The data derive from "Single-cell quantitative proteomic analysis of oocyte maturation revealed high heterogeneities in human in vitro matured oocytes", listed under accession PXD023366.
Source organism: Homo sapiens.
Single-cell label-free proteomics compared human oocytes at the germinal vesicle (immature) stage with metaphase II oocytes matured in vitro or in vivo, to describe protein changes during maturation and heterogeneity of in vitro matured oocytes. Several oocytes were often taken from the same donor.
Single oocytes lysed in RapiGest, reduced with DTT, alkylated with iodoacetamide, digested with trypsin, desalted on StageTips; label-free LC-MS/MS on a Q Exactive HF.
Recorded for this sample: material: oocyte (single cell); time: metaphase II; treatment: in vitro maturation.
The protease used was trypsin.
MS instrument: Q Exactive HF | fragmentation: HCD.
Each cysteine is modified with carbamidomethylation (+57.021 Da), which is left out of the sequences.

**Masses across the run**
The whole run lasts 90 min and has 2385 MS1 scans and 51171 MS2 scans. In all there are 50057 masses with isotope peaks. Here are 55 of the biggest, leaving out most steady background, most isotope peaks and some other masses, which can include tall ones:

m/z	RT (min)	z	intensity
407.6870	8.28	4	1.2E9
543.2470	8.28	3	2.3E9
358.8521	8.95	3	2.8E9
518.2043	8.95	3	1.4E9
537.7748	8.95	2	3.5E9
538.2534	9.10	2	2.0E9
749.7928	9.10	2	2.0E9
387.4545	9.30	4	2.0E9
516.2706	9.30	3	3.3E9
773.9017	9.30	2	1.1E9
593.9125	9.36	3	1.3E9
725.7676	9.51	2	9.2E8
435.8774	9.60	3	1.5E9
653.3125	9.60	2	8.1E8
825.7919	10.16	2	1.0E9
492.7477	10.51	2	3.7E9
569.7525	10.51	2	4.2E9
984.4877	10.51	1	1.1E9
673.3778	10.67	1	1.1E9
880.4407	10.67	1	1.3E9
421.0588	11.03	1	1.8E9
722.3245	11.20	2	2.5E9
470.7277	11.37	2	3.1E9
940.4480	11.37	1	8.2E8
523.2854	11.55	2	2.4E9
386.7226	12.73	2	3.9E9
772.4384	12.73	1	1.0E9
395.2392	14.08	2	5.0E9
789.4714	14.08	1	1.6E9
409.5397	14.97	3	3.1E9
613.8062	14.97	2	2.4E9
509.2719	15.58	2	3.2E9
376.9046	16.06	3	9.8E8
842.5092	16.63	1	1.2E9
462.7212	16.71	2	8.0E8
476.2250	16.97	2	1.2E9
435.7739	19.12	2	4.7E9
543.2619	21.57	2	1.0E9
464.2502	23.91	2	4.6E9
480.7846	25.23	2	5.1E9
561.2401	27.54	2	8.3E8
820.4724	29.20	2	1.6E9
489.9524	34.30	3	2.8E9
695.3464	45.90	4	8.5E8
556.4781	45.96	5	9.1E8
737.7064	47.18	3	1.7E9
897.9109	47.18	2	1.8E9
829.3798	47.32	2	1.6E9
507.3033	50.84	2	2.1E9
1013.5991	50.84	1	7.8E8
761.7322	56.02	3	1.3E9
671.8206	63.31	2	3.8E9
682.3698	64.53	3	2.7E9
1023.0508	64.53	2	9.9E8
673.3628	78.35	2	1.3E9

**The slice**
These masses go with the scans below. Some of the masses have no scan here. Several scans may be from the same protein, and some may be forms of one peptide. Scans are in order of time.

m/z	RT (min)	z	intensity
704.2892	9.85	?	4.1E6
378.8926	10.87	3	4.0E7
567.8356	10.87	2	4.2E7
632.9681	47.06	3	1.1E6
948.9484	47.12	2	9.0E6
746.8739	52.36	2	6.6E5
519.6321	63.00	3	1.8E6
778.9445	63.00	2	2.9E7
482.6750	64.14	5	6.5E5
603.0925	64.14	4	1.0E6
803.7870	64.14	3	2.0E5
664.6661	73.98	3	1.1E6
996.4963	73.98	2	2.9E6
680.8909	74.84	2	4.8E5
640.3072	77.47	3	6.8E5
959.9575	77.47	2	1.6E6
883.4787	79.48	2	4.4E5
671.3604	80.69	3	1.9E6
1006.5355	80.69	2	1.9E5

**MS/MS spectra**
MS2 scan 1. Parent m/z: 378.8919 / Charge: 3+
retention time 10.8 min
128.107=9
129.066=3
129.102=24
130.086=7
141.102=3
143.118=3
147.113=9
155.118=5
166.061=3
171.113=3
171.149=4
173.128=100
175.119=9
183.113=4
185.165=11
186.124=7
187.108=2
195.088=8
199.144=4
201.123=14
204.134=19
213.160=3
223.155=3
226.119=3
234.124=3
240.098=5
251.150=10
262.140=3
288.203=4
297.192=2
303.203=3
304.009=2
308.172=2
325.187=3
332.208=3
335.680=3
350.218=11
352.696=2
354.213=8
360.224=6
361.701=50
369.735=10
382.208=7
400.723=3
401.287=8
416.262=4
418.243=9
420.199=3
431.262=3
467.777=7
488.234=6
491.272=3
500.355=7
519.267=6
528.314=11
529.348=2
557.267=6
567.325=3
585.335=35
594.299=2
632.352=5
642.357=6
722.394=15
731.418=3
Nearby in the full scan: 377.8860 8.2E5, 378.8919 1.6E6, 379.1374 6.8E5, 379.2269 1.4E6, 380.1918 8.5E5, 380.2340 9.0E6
Sequences that fit: {"TVVLHGPAGVGK": 0.99}
Protein: NACHT, LRR and PYD domains-containing protein 7 (NLRP7, Q8WX94)
Fragment matches:
- 147.11: y1 +K
- 204.13: y2 +G
- 303.20: y3 +V
- 360.22: y4 +G
- 431.26: y5 +A
- 528.31: y6 +P
- 585.34: y7 +G
- 722.39: y8 +H
- 361.70: y8^2+
- 418.24: y9^2+ +L
- 467.78: y10^2+ +V
- 201.12: b2 +TV
- 129.10: y1-H2O
- 130.09: y1-NH3
- 186.12: y2-H2O
- 187.11: y2-NH3
- 183.11: b2-H2O
- 173.13: a2
- 129.07: int(AG)
- 171.15: int(VV-CO)
- 185.17: int(VL-CO)
- 195.09: int(HG)
- 199.14: int(VV)
- 213.16: int(VL)
- 223.16: int(LH-CO)
- 226.12: int(GPA)
- 251.15: int(LH)
- 308.17: int(LHG)
- 325.19: int(PAGV)
- 350.22: int(VLH)
- 382.21: int(PAGVG)

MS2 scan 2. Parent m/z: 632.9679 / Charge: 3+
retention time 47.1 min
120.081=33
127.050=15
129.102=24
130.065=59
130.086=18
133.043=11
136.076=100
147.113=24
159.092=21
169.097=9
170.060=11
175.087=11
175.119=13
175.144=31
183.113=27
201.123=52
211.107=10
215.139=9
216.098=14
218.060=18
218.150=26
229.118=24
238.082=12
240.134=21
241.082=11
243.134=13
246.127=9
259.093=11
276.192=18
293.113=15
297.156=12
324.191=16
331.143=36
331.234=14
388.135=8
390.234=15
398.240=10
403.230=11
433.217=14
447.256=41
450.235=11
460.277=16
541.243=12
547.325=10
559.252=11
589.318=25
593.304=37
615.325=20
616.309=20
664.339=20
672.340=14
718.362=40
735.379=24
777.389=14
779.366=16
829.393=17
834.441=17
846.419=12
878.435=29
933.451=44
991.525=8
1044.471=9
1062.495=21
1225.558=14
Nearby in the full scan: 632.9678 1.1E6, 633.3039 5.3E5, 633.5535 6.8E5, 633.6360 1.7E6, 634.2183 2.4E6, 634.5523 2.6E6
Sequences that fit: {"EVLGCLYESQEEELAK": 0.99}
Protein: NACHT, LRR and PYD domains-containing protein 7 (NLRP7, Q8WX94)
Fragment matches:
- 147.11: y1 +K
- 218.15: y2 +A
- 331.23: y3 +L
- 460.28: y4 +E
- 589.32: y5 +E
- 718.36: y6 +E
- 846.42: y7 +Q
- 933.45: y8 +S
- 1062.50: y9 +E
- 1225.56: y10 +Y
- 229.12: b2 +EV
- 559.25: b5 +LGC
- 672.34: b6 +L
- 129.10: y1-H2O
- 130.09: y1-NH3
- 829.39: y7-NH3
- 211.11: b2-H2O
- 324.19: b3-H2O
- 541.24: b5-H2O
- 201.12: a2
- 331.14: int(LGC)
- 388.14: int(EEE)
- 133.04: C(cam) immonium
- 136.08: Y immonium

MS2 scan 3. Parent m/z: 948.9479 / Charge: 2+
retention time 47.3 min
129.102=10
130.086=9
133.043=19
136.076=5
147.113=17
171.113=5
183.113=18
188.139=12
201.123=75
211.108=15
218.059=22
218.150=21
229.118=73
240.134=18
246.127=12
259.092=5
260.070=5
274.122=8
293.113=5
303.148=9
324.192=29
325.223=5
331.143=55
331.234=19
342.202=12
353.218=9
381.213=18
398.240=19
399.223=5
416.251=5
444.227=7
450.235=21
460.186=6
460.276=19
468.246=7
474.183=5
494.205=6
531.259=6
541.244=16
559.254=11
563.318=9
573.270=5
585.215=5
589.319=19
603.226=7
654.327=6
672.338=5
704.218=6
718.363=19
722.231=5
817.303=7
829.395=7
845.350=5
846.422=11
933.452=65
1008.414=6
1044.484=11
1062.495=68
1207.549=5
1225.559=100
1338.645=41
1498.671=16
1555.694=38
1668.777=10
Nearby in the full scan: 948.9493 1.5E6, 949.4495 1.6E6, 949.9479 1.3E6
Same neutral mass as scan 2, in a different charge state and at about the same time. Recurring here: scan 2's y3, y4, y5, y6, y7, y8, y9 and y10.
Sequences that fit: {"EVLGCLYESQEEELAK": 0.99}
Protein: NACHT, LRR and PYD domains-containing protein 7 (NLRP7, Q8WX94)
Fragment matches:
- 147.11: y1 +K
- 218.15: y2 +A
- 331.23: y3 +L
- 460.28: y4 +E
- 589.32: y5 +E
- 718.36: y6 +E
- 846.42: y7 +Q
- 933.45: y8 +S
- 1062.50: y9 +E
- 1225.56: y10 +Y
- 1338.65: y11 +L
- 1498.67: y12 +C
- 1555.69: y13 +G
- 1668.78: y14 +L
- 229.12: b2 +EV
- 342.20: b3 +L
- 399.22: b4 +G
- 559.25: b5 +C
- 672.34: b6 +L
- 129.10: y1-H2O
- 130.09: y1-NH3
- 829.40: y7-NH3
- 1044.48: y9-H2O
- 1207.55: y10-H2O
- 211.11: b2-H2O
- 324.19: b3-H2O
- 381.21: b4-H2O
- 541.24: b5-H2O
- 654.33: b6-H2O
- 201.12: a2
- 531.26: a5
- 171.11: int(LG)
- 218.06: int(GC)
- 246.13: int(CL-CO)
- 259.09: int(EE)
- 274.12: int(CL)
- 293.11: int(YE)
- 331.14: int(LGC)
- 444.23: int(LGCL)
- 474.18: int(ESQE)
- 494.21: int(GCLY)
- 133.04: C(cam) immonium
- 136.08: Y immonium

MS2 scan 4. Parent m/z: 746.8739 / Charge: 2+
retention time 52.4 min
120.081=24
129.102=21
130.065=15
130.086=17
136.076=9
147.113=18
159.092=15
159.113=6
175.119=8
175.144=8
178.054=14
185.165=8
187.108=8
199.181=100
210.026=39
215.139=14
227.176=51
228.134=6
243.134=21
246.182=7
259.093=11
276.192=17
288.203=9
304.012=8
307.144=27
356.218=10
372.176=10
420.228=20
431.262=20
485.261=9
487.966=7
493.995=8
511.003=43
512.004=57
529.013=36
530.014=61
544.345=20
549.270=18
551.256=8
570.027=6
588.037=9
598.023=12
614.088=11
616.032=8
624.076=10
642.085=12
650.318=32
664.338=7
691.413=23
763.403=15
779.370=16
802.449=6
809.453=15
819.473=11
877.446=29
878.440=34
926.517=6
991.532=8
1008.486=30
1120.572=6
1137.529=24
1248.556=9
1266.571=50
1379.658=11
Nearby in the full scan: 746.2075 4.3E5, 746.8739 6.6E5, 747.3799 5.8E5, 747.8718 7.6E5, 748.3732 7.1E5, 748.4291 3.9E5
Sequences that fit: {"ILEEMNLTELCK": 0.99}
Protein: NACHT, LRR and PYD domains-containing protein 7 (NLRP7, Q8WX94)
Fragment matches:
- 147.11: y1 +K
- 307.14: y2 +C
- 420.23: y3 +L
- 549.27: y4 +E
- 650.32: y5 +T
- 763.40: y6 +L
- 877.45: y7 +N
- 1008.49: y8 +M
- 1137.53: y9 +E
- 1266.57: y10 +E
- 1379.66: y11 +L
- 227.18: b2 +IL
- 356.22: b3 +E
- 485.26: b4 +E
- 129.10: y1-H2O
- 130.09: y1-NH3
- 1248.56: y10-H2O
- 199.18: a2
- 372.18: int(LEE)

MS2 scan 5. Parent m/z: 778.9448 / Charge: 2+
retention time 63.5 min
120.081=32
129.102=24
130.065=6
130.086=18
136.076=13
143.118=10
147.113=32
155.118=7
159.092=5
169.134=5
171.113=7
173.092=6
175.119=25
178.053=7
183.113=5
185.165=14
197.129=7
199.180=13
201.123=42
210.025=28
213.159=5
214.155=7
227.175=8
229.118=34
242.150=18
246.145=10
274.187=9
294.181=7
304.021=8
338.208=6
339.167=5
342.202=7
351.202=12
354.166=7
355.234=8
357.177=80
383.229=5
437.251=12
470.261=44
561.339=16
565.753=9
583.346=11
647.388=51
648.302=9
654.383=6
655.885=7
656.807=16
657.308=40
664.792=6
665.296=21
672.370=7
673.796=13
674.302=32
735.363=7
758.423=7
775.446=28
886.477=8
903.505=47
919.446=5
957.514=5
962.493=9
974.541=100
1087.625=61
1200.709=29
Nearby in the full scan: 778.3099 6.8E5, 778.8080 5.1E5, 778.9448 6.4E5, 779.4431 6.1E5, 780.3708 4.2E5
Sequences that fit: {"DLQLLAQQPIYVR": 0.99}
Protein: NACHT, LRR and PYD domains-containing protein 7 (NLRP7, Q8WX94)
Fragment matches:
- 175.12: y1 +R
- 274.19: y2 +V
- 437.25: y3 +Y
- 647.39: y5 +PI
- 775.45: y6 +Q
- 903.51: y7 +Q
- 974.54: y8 +A
- 1087.63: y9 +L
- 1200.71: y10 +L
- 229.12: b2 +DL
- 357.18: b3 +Q
- 470.26: b4 +L
- 583.35: b5 +L
- 654.38: b6 +A
- 758.42: y6-NH3
- 886.48: y7-NH3
- 957.51: y8-NH3
- 339.17: b3-H2O
- 201.12: a2
- 199.18: int(LL-CO)
- 214.16: int(LQ-CO)
- 227.18: int(LL)
- 242.15: int(LQ)
- 355.23: int(LQL)
- 136.08: Y immonium

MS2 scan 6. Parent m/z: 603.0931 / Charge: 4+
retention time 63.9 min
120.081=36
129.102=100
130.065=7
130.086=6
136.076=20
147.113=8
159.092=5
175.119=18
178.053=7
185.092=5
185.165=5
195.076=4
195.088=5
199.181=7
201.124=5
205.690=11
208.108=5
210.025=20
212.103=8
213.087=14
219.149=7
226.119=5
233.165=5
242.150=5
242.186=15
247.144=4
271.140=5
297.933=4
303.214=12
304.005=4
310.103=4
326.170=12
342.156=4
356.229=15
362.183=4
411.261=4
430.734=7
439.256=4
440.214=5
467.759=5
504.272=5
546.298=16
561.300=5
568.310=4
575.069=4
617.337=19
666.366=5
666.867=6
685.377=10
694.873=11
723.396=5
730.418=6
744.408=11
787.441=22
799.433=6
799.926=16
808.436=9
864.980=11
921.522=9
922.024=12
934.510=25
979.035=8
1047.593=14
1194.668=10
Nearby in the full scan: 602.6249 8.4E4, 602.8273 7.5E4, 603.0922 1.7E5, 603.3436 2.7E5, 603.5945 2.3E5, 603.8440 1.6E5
Sequences that fit: {"LKNPDLIQVGHFLFGLANEKR": 0.99}
Protein: NACHT, LRR and PYD domains-containing protein 7 (NLRP7, Q8WX94)
Fragment matches:
- 175.12: y1 +R
- 303.21: y2 +K
- 546.30: y4 +NE
- 617.34: y5 +A
- 730.42: y6 +L
- 787.44: y7 +G
- 934.51: y8 +F
- 467.76: y8^2+
- 1047.59: y9 +L
- 1194.67: y10 +F
- 666.37: y11^2+ +H
- 694.87: y12^2+ +G
- 744.41: y13^2+ +V
- 808.44: y14^2+ +Q
- 864.98: y15^2+ +I
- 921.52: y16^2+ +L
- 979.04: y17^2+ +D
- 685.38: y18^3+ +P
- 723.40: y19^3+ +N
- 242.19: b2 +LK
- 356.23: b3 +N
- 568.31: b5 +PD
- 799.43: y14-H2O^2+
- 799.93: y14-NH3^2+
- 185.09: int(PD-CO)
- 195.09: int(GH)
- 212.10: int(NP)
- 213.09: int(PD)
- 242.15: int(IQ)
- 326.17: int(PDL)
- 342.16: int(GHF)
- 439.26: int(PDLI)
- 440.21: int(NPDL)
- 120.08: F immonium
- 666.87: y11^2+ iso1
- 922.02: y16^2+ iso1

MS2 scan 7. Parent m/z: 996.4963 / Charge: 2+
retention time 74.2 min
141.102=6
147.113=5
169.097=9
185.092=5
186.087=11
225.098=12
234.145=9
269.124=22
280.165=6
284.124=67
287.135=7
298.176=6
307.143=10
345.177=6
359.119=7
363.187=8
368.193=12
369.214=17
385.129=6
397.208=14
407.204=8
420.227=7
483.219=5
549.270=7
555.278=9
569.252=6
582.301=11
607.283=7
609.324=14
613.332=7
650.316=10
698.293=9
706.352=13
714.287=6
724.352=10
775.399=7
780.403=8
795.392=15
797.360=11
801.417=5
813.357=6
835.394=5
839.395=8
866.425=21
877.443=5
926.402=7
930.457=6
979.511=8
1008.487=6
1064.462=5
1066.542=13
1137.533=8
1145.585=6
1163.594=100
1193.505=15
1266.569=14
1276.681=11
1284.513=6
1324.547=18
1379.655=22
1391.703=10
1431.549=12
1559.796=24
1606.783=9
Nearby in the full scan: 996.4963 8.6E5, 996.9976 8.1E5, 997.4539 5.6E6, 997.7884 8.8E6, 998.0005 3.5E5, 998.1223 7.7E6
Against scan 4, this peptide measures about 499.24 Da heavier. The peaks in common include scan 4's y3, y4, y5, y7, y8, y9, y10 and y11.
Sequences that fit: {"NATVNILEEMNLTELCK": 0.99}
Protein: NACHT, LRR and PYD domains-containing protein 7 (NLRP7, Q8WX94)
Fragment matches:
- 147.11: y1 +K
- 307.14: y2 +C
- 420.23: y3 +L
- 549.27: y4 +E
- 650.32: y5 +T
- 877.44: y7 +NL
- 1008.49: y8 +M
- 1137.53: y9 +E
- 1266.57: y10 +E
- 1379.66: y11 +L
- 1606.78: y13 +NI
- 186.09: b2 +NA
- 287.14: b3 +T
- 613.33: b6 +VNI
- 930.46: y16-H2O^2+
- 269.12: b3-H2O
- 368.19: b4-H2O
- 483.22: b5-NH3
Probable second peptide in the scan: SHCIAEVENDEM(+15.99)PADLPSLAADFVESK/3 at m/z 997.45, with b2 225.10, y2 234.15, y3 363.19, b3 385.13, b5 569.25, y5 609.32, b6 698.29, y6 724.35, y7 795.39, b7 797.36, y8 866.43, b8 926.40, y9 979.51, y10 1066.54, y11 1163.59, y12 1276.68, b11 1284.51, y13 1391.70, b12 1431.55, y15 1559.80

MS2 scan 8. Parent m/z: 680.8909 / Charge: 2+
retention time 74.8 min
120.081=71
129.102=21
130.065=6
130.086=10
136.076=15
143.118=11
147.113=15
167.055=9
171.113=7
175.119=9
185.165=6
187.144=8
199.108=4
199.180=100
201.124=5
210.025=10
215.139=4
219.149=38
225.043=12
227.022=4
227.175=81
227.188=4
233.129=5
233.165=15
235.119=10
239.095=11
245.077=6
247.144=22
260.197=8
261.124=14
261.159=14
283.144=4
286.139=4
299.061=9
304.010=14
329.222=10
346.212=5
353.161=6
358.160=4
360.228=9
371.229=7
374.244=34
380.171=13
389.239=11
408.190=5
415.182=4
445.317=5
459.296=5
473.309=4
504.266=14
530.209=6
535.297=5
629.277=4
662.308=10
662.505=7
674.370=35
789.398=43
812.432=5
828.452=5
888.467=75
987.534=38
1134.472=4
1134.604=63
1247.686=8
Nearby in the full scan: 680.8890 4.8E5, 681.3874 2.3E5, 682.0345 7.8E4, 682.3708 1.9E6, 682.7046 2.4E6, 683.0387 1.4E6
Sequences that fit: {"ILFVVDGLDELK": 0.99}
Protein: NACHT, LRR and PYD domains-containing protein 7 (NLRP7, Q8WX94)
Fragment matches:
- 147.11: y1 +K
- 260.20: y2 +L
- 389.24: y3 +E
- 504.27: y4 +D
- 674.37: y6 +GL
- 789.40: y7 +D
- 888.47: y8 +V
- 987.53: y9 +V
- 1134.60: y10 +F
- 1247.69: y11 +L
- 227.18: b2 +IL
- 374.24: b3 +F
- 473.31: b4 +V
- 129.10: y1-H2O
- 130.09: y1-NH3
- 371.23: y3-H2O
- 199.18: a2
- 445.32: a4
- 143.12: int(GL-CO)
- 171.11: int(GL)
- 219.15: int(FV-CO)
- 233.17: int(LF-CO)
- 245.08: int(DE)
- 247.14: int(FV)
- 261.16: int(LF)
- 286.14: int(DGL)
- 346.21: int(FVV)
- 358.16: int(LDE)
- 360.23: int(LFV)
- 415.18: int(GLDE)
- 459.30: int(LFVV)
- 120.08: F immonium

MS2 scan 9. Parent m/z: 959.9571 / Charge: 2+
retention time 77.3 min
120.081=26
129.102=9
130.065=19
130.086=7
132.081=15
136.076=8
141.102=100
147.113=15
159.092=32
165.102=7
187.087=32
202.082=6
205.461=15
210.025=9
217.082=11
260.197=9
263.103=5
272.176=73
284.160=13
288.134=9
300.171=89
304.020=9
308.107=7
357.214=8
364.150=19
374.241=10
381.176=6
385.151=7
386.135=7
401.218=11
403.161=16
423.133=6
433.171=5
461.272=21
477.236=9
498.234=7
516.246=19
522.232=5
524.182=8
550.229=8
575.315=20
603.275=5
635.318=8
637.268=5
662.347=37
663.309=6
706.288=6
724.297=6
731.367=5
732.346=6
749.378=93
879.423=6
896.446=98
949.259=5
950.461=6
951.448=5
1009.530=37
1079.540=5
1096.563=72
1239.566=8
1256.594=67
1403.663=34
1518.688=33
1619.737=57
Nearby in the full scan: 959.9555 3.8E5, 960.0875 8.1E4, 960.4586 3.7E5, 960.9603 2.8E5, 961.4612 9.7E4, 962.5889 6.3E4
Sequences that fit: {"LWTDFCSLFSSNSNLK": 0.99}
Protein: NACHT, LRR and PYD domains-containing protein 7 (NLRP7, Q8WX94)
Fragment matches:
- 147.11: y1 +K
- 260.20: y2 +L
- 374.24: y3 +N
- 461.27: y4 +S
- 575.32: y5 +N
- 662.35: y6 +S
- 749.38: y7 +S
- 896.45: y8 +F
- 1009.53: y9 +L
- 1096.56: y10 +S
- 1256.59: y11 +C
- 1403.66: y12 +F
- 1518.69: y13 +D
- 1619.74: y14 +T
- 300.17: b2 +LW
- 401.22: b3 +T
- 516.25: b4 +D
- 663.31: b5 +F
- 129.10: y1-H2O
- 130.09: y1-NH3
- 357.21: y3-NH3
- 731.37: y7-H2O
- 732.35: y7-NH3
- 879.42: y8-NH3
- 1079.54: y10-NH3
- 498.23: b4-H2O
- 272.18: a2
- 635.32: a5
- 951.45: p-NH3^2+
- 202.08: int(SN)
- 217.08: int(TD)
- 263.10: int(DF)
- 288.13: int(WT)
- 308.11: int(FC)
- 364.15: int(TDF)
- 385.15: int(WTD-H2O)
- 403.16: int(WTD)
- 423.13: int(DFC)
- 524.18: int(TDFC)
- 550.23: int(WTDF)
- 120.08: F immonium
- 159.09: W immonium

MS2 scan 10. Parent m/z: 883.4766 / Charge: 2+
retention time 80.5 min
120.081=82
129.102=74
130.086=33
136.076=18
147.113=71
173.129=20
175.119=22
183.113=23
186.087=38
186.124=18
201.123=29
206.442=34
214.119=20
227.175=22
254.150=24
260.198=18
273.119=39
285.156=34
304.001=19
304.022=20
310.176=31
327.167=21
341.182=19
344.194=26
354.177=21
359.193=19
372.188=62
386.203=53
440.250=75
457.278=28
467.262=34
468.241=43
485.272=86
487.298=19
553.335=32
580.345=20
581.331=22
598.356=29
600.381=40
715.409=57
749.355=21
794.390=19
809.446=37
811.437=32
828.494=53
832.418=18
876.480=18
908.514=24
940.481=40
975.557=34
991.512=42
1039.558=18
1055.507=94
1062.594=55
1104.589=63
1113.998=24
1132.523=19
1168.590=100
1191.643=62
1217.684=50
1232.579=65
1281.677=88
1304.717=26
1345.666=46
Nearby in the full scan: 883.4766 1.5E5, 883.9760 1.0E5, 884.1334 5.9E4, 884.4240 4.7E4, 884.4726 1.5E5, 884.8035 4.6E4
Sequences that fit: {"LSANVLLDEGAM(+15.99)LLYK": 0.99}
Protein: NACHT, LRR and PYD domains-containing protein 7 (NLRP7, Q8WX94)
Fragment matches:
- 147.11: y1 +K
- 310.18: y2 +Y
- 811.44: y7
- 940.48: y8 +E
- 1055.51: y9 +D
- 1168.59: y10 +L
- 1281.68: y11 +L
- 201.12: b2 +LS
- 386.20: b4 +AN
- 485.27: b5 +V
- 598.36: b6 +L
- 129.10: y1-H2O
- 130.09: y1-NH3
- 876.48: y8-CH4SO
- 991.51: y9-CH4SO
- 1104.59: y10-CH4SO
- 1217.68: y11-CH4SO
- 183.11: b2-H2O
- 254.15: b3-H2O
- 467.26: b5-H2O
- 468.24: b5-NH3
- 580.35: b6-H2O
- 581.33: b6-NH3
- 809.45: b8-NH3
- 173.13: a2
- 457.28: a5
- 273.12: int(SAN)
- 285.16: int(ANV)
- 372.19: int(SANV)
- 136.08: Y immonium

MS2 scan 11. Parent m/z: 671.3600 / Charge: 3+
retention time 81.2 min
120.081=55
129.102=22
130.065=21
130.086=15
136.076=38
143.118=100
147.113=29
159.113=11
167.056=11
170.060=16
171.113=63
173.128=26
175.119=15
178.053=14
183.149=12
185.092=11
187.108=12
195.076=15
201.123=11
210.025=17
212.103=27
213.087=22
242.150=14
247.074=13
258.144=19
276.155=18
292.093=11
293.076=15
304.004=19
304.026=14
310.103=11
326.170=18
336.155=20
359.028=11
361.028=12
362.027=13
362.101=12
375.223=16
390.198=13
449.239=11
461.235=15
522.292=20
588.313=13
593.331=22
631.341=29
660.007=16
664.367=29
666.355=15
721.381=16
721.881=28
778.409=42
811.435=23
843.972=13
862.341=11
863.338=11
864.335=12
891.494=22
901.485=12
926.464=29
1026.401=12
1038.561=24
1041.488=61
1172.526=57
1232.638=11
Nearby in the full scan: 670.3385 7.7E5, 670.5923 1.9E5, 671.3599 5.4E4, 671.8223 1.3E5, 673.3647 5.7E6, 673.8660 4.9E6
Sequences that fit: {"NPDLIQVGHFLFGLANEK": 0.99}
Protein: NACHT, LRR and PYD domains-containing protein 7 (NLRP7, Q8WX94)
Fragment matches:
- 147.11: y1 +K
- 276.16: y2 +E
- 390.20: y3 +N
- 461.24: y4 +A
- 631.34: y6 +GL
- 778.41: y7 +F
- 891.49: y8 +L
- 1038.56: y9 +F
- 588.31: y10^2+ +H
- 1232.64: y11 +G
- 666.36: y12^2+ +V
- 212.10: b2 +NP
- 129.10: y1-H2O
- 130.09: y1-NH3
- 258.14: y2-H2O
- 721.38: y13-H2O^2+
- 721.88: y13-NH3^2+
- 195.08: b2-NH3
- 310.10: b3-NH3
- 242.15: int(GLA)
- 326.17: int(PDL)
- 120.08: F immonium
Probable second peptide in the scan: AVMDDFAAFVEK/2 at m/z 671.82, with b2 171.11, y3 375.22, y4 522.29, y5 593.33, y6 664.37, y7 811.44, y8 926.46, y9 1041.49, y10 1172.53

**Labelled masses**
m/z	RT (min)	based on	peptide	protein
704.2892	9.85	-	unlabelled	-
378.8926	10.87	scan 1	TVVLHGPAGVGK	NLRP7
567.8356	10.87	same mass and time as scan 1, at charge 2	TVVLHGPAGVGK	NLRP7
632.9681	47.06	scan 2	EVLGCLYESQEEELAK	NLRP7
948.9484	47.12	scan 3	EVLGCLYESQEEELAK	NLRP7
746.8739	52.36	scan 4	ILEEMNLTELCK	NLRP7
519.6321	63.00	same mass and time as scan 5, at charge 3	DLQLLAQQPIYVR	NLRP7
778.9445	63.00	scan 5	DLQLLAQQPIYVR	NLRP7
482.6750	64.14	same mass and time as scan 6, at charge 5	LKNPDLIQVGHFLFGLANEKR	NLRP7
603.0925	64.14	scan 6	LKNPDLIQVGHFLFGLANEKR	NLRP7
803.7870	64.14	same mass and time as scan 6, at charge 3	LKNPDLIQVGHFLFGLANEKR	NLRP7
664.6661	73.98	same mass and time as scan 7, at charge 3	NATVNILEEMNLTELCK	NLRP7
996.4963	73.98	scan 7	NATVNILEEMNLTELCK	NLRP7
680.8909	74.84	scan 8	ILFVVDGLDELK	NLRP7
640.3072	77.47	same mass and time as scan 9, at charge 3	LWTDFCSLFSSNSNLK	NLRP7
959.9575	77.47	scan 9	LWTDFCSLFSSNSNLK	NLRP7
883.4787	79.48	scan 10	LSANVLLDEGAM(+15.99)LLYK	NLRP7
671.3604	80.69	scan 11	NPDLIQVGHFLFGLANEK	NLRP7
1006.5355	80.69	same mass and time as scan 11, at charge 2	NPDLIQVGHFLFGLANEK	NLRP7

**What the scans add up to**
- Scans 1, 2, 3, 4, 5, 6, 7, 8, 9, 10 and 11: 10 peptides of NACHT, LRR and PYD domains-containing protein 7 (NLRP7, Q8WX94). These scans cover residues 69-85, 173-184, 248-259, 308-320, 510-530, 570-585, 663-678 and 796-811 of its 980 residues.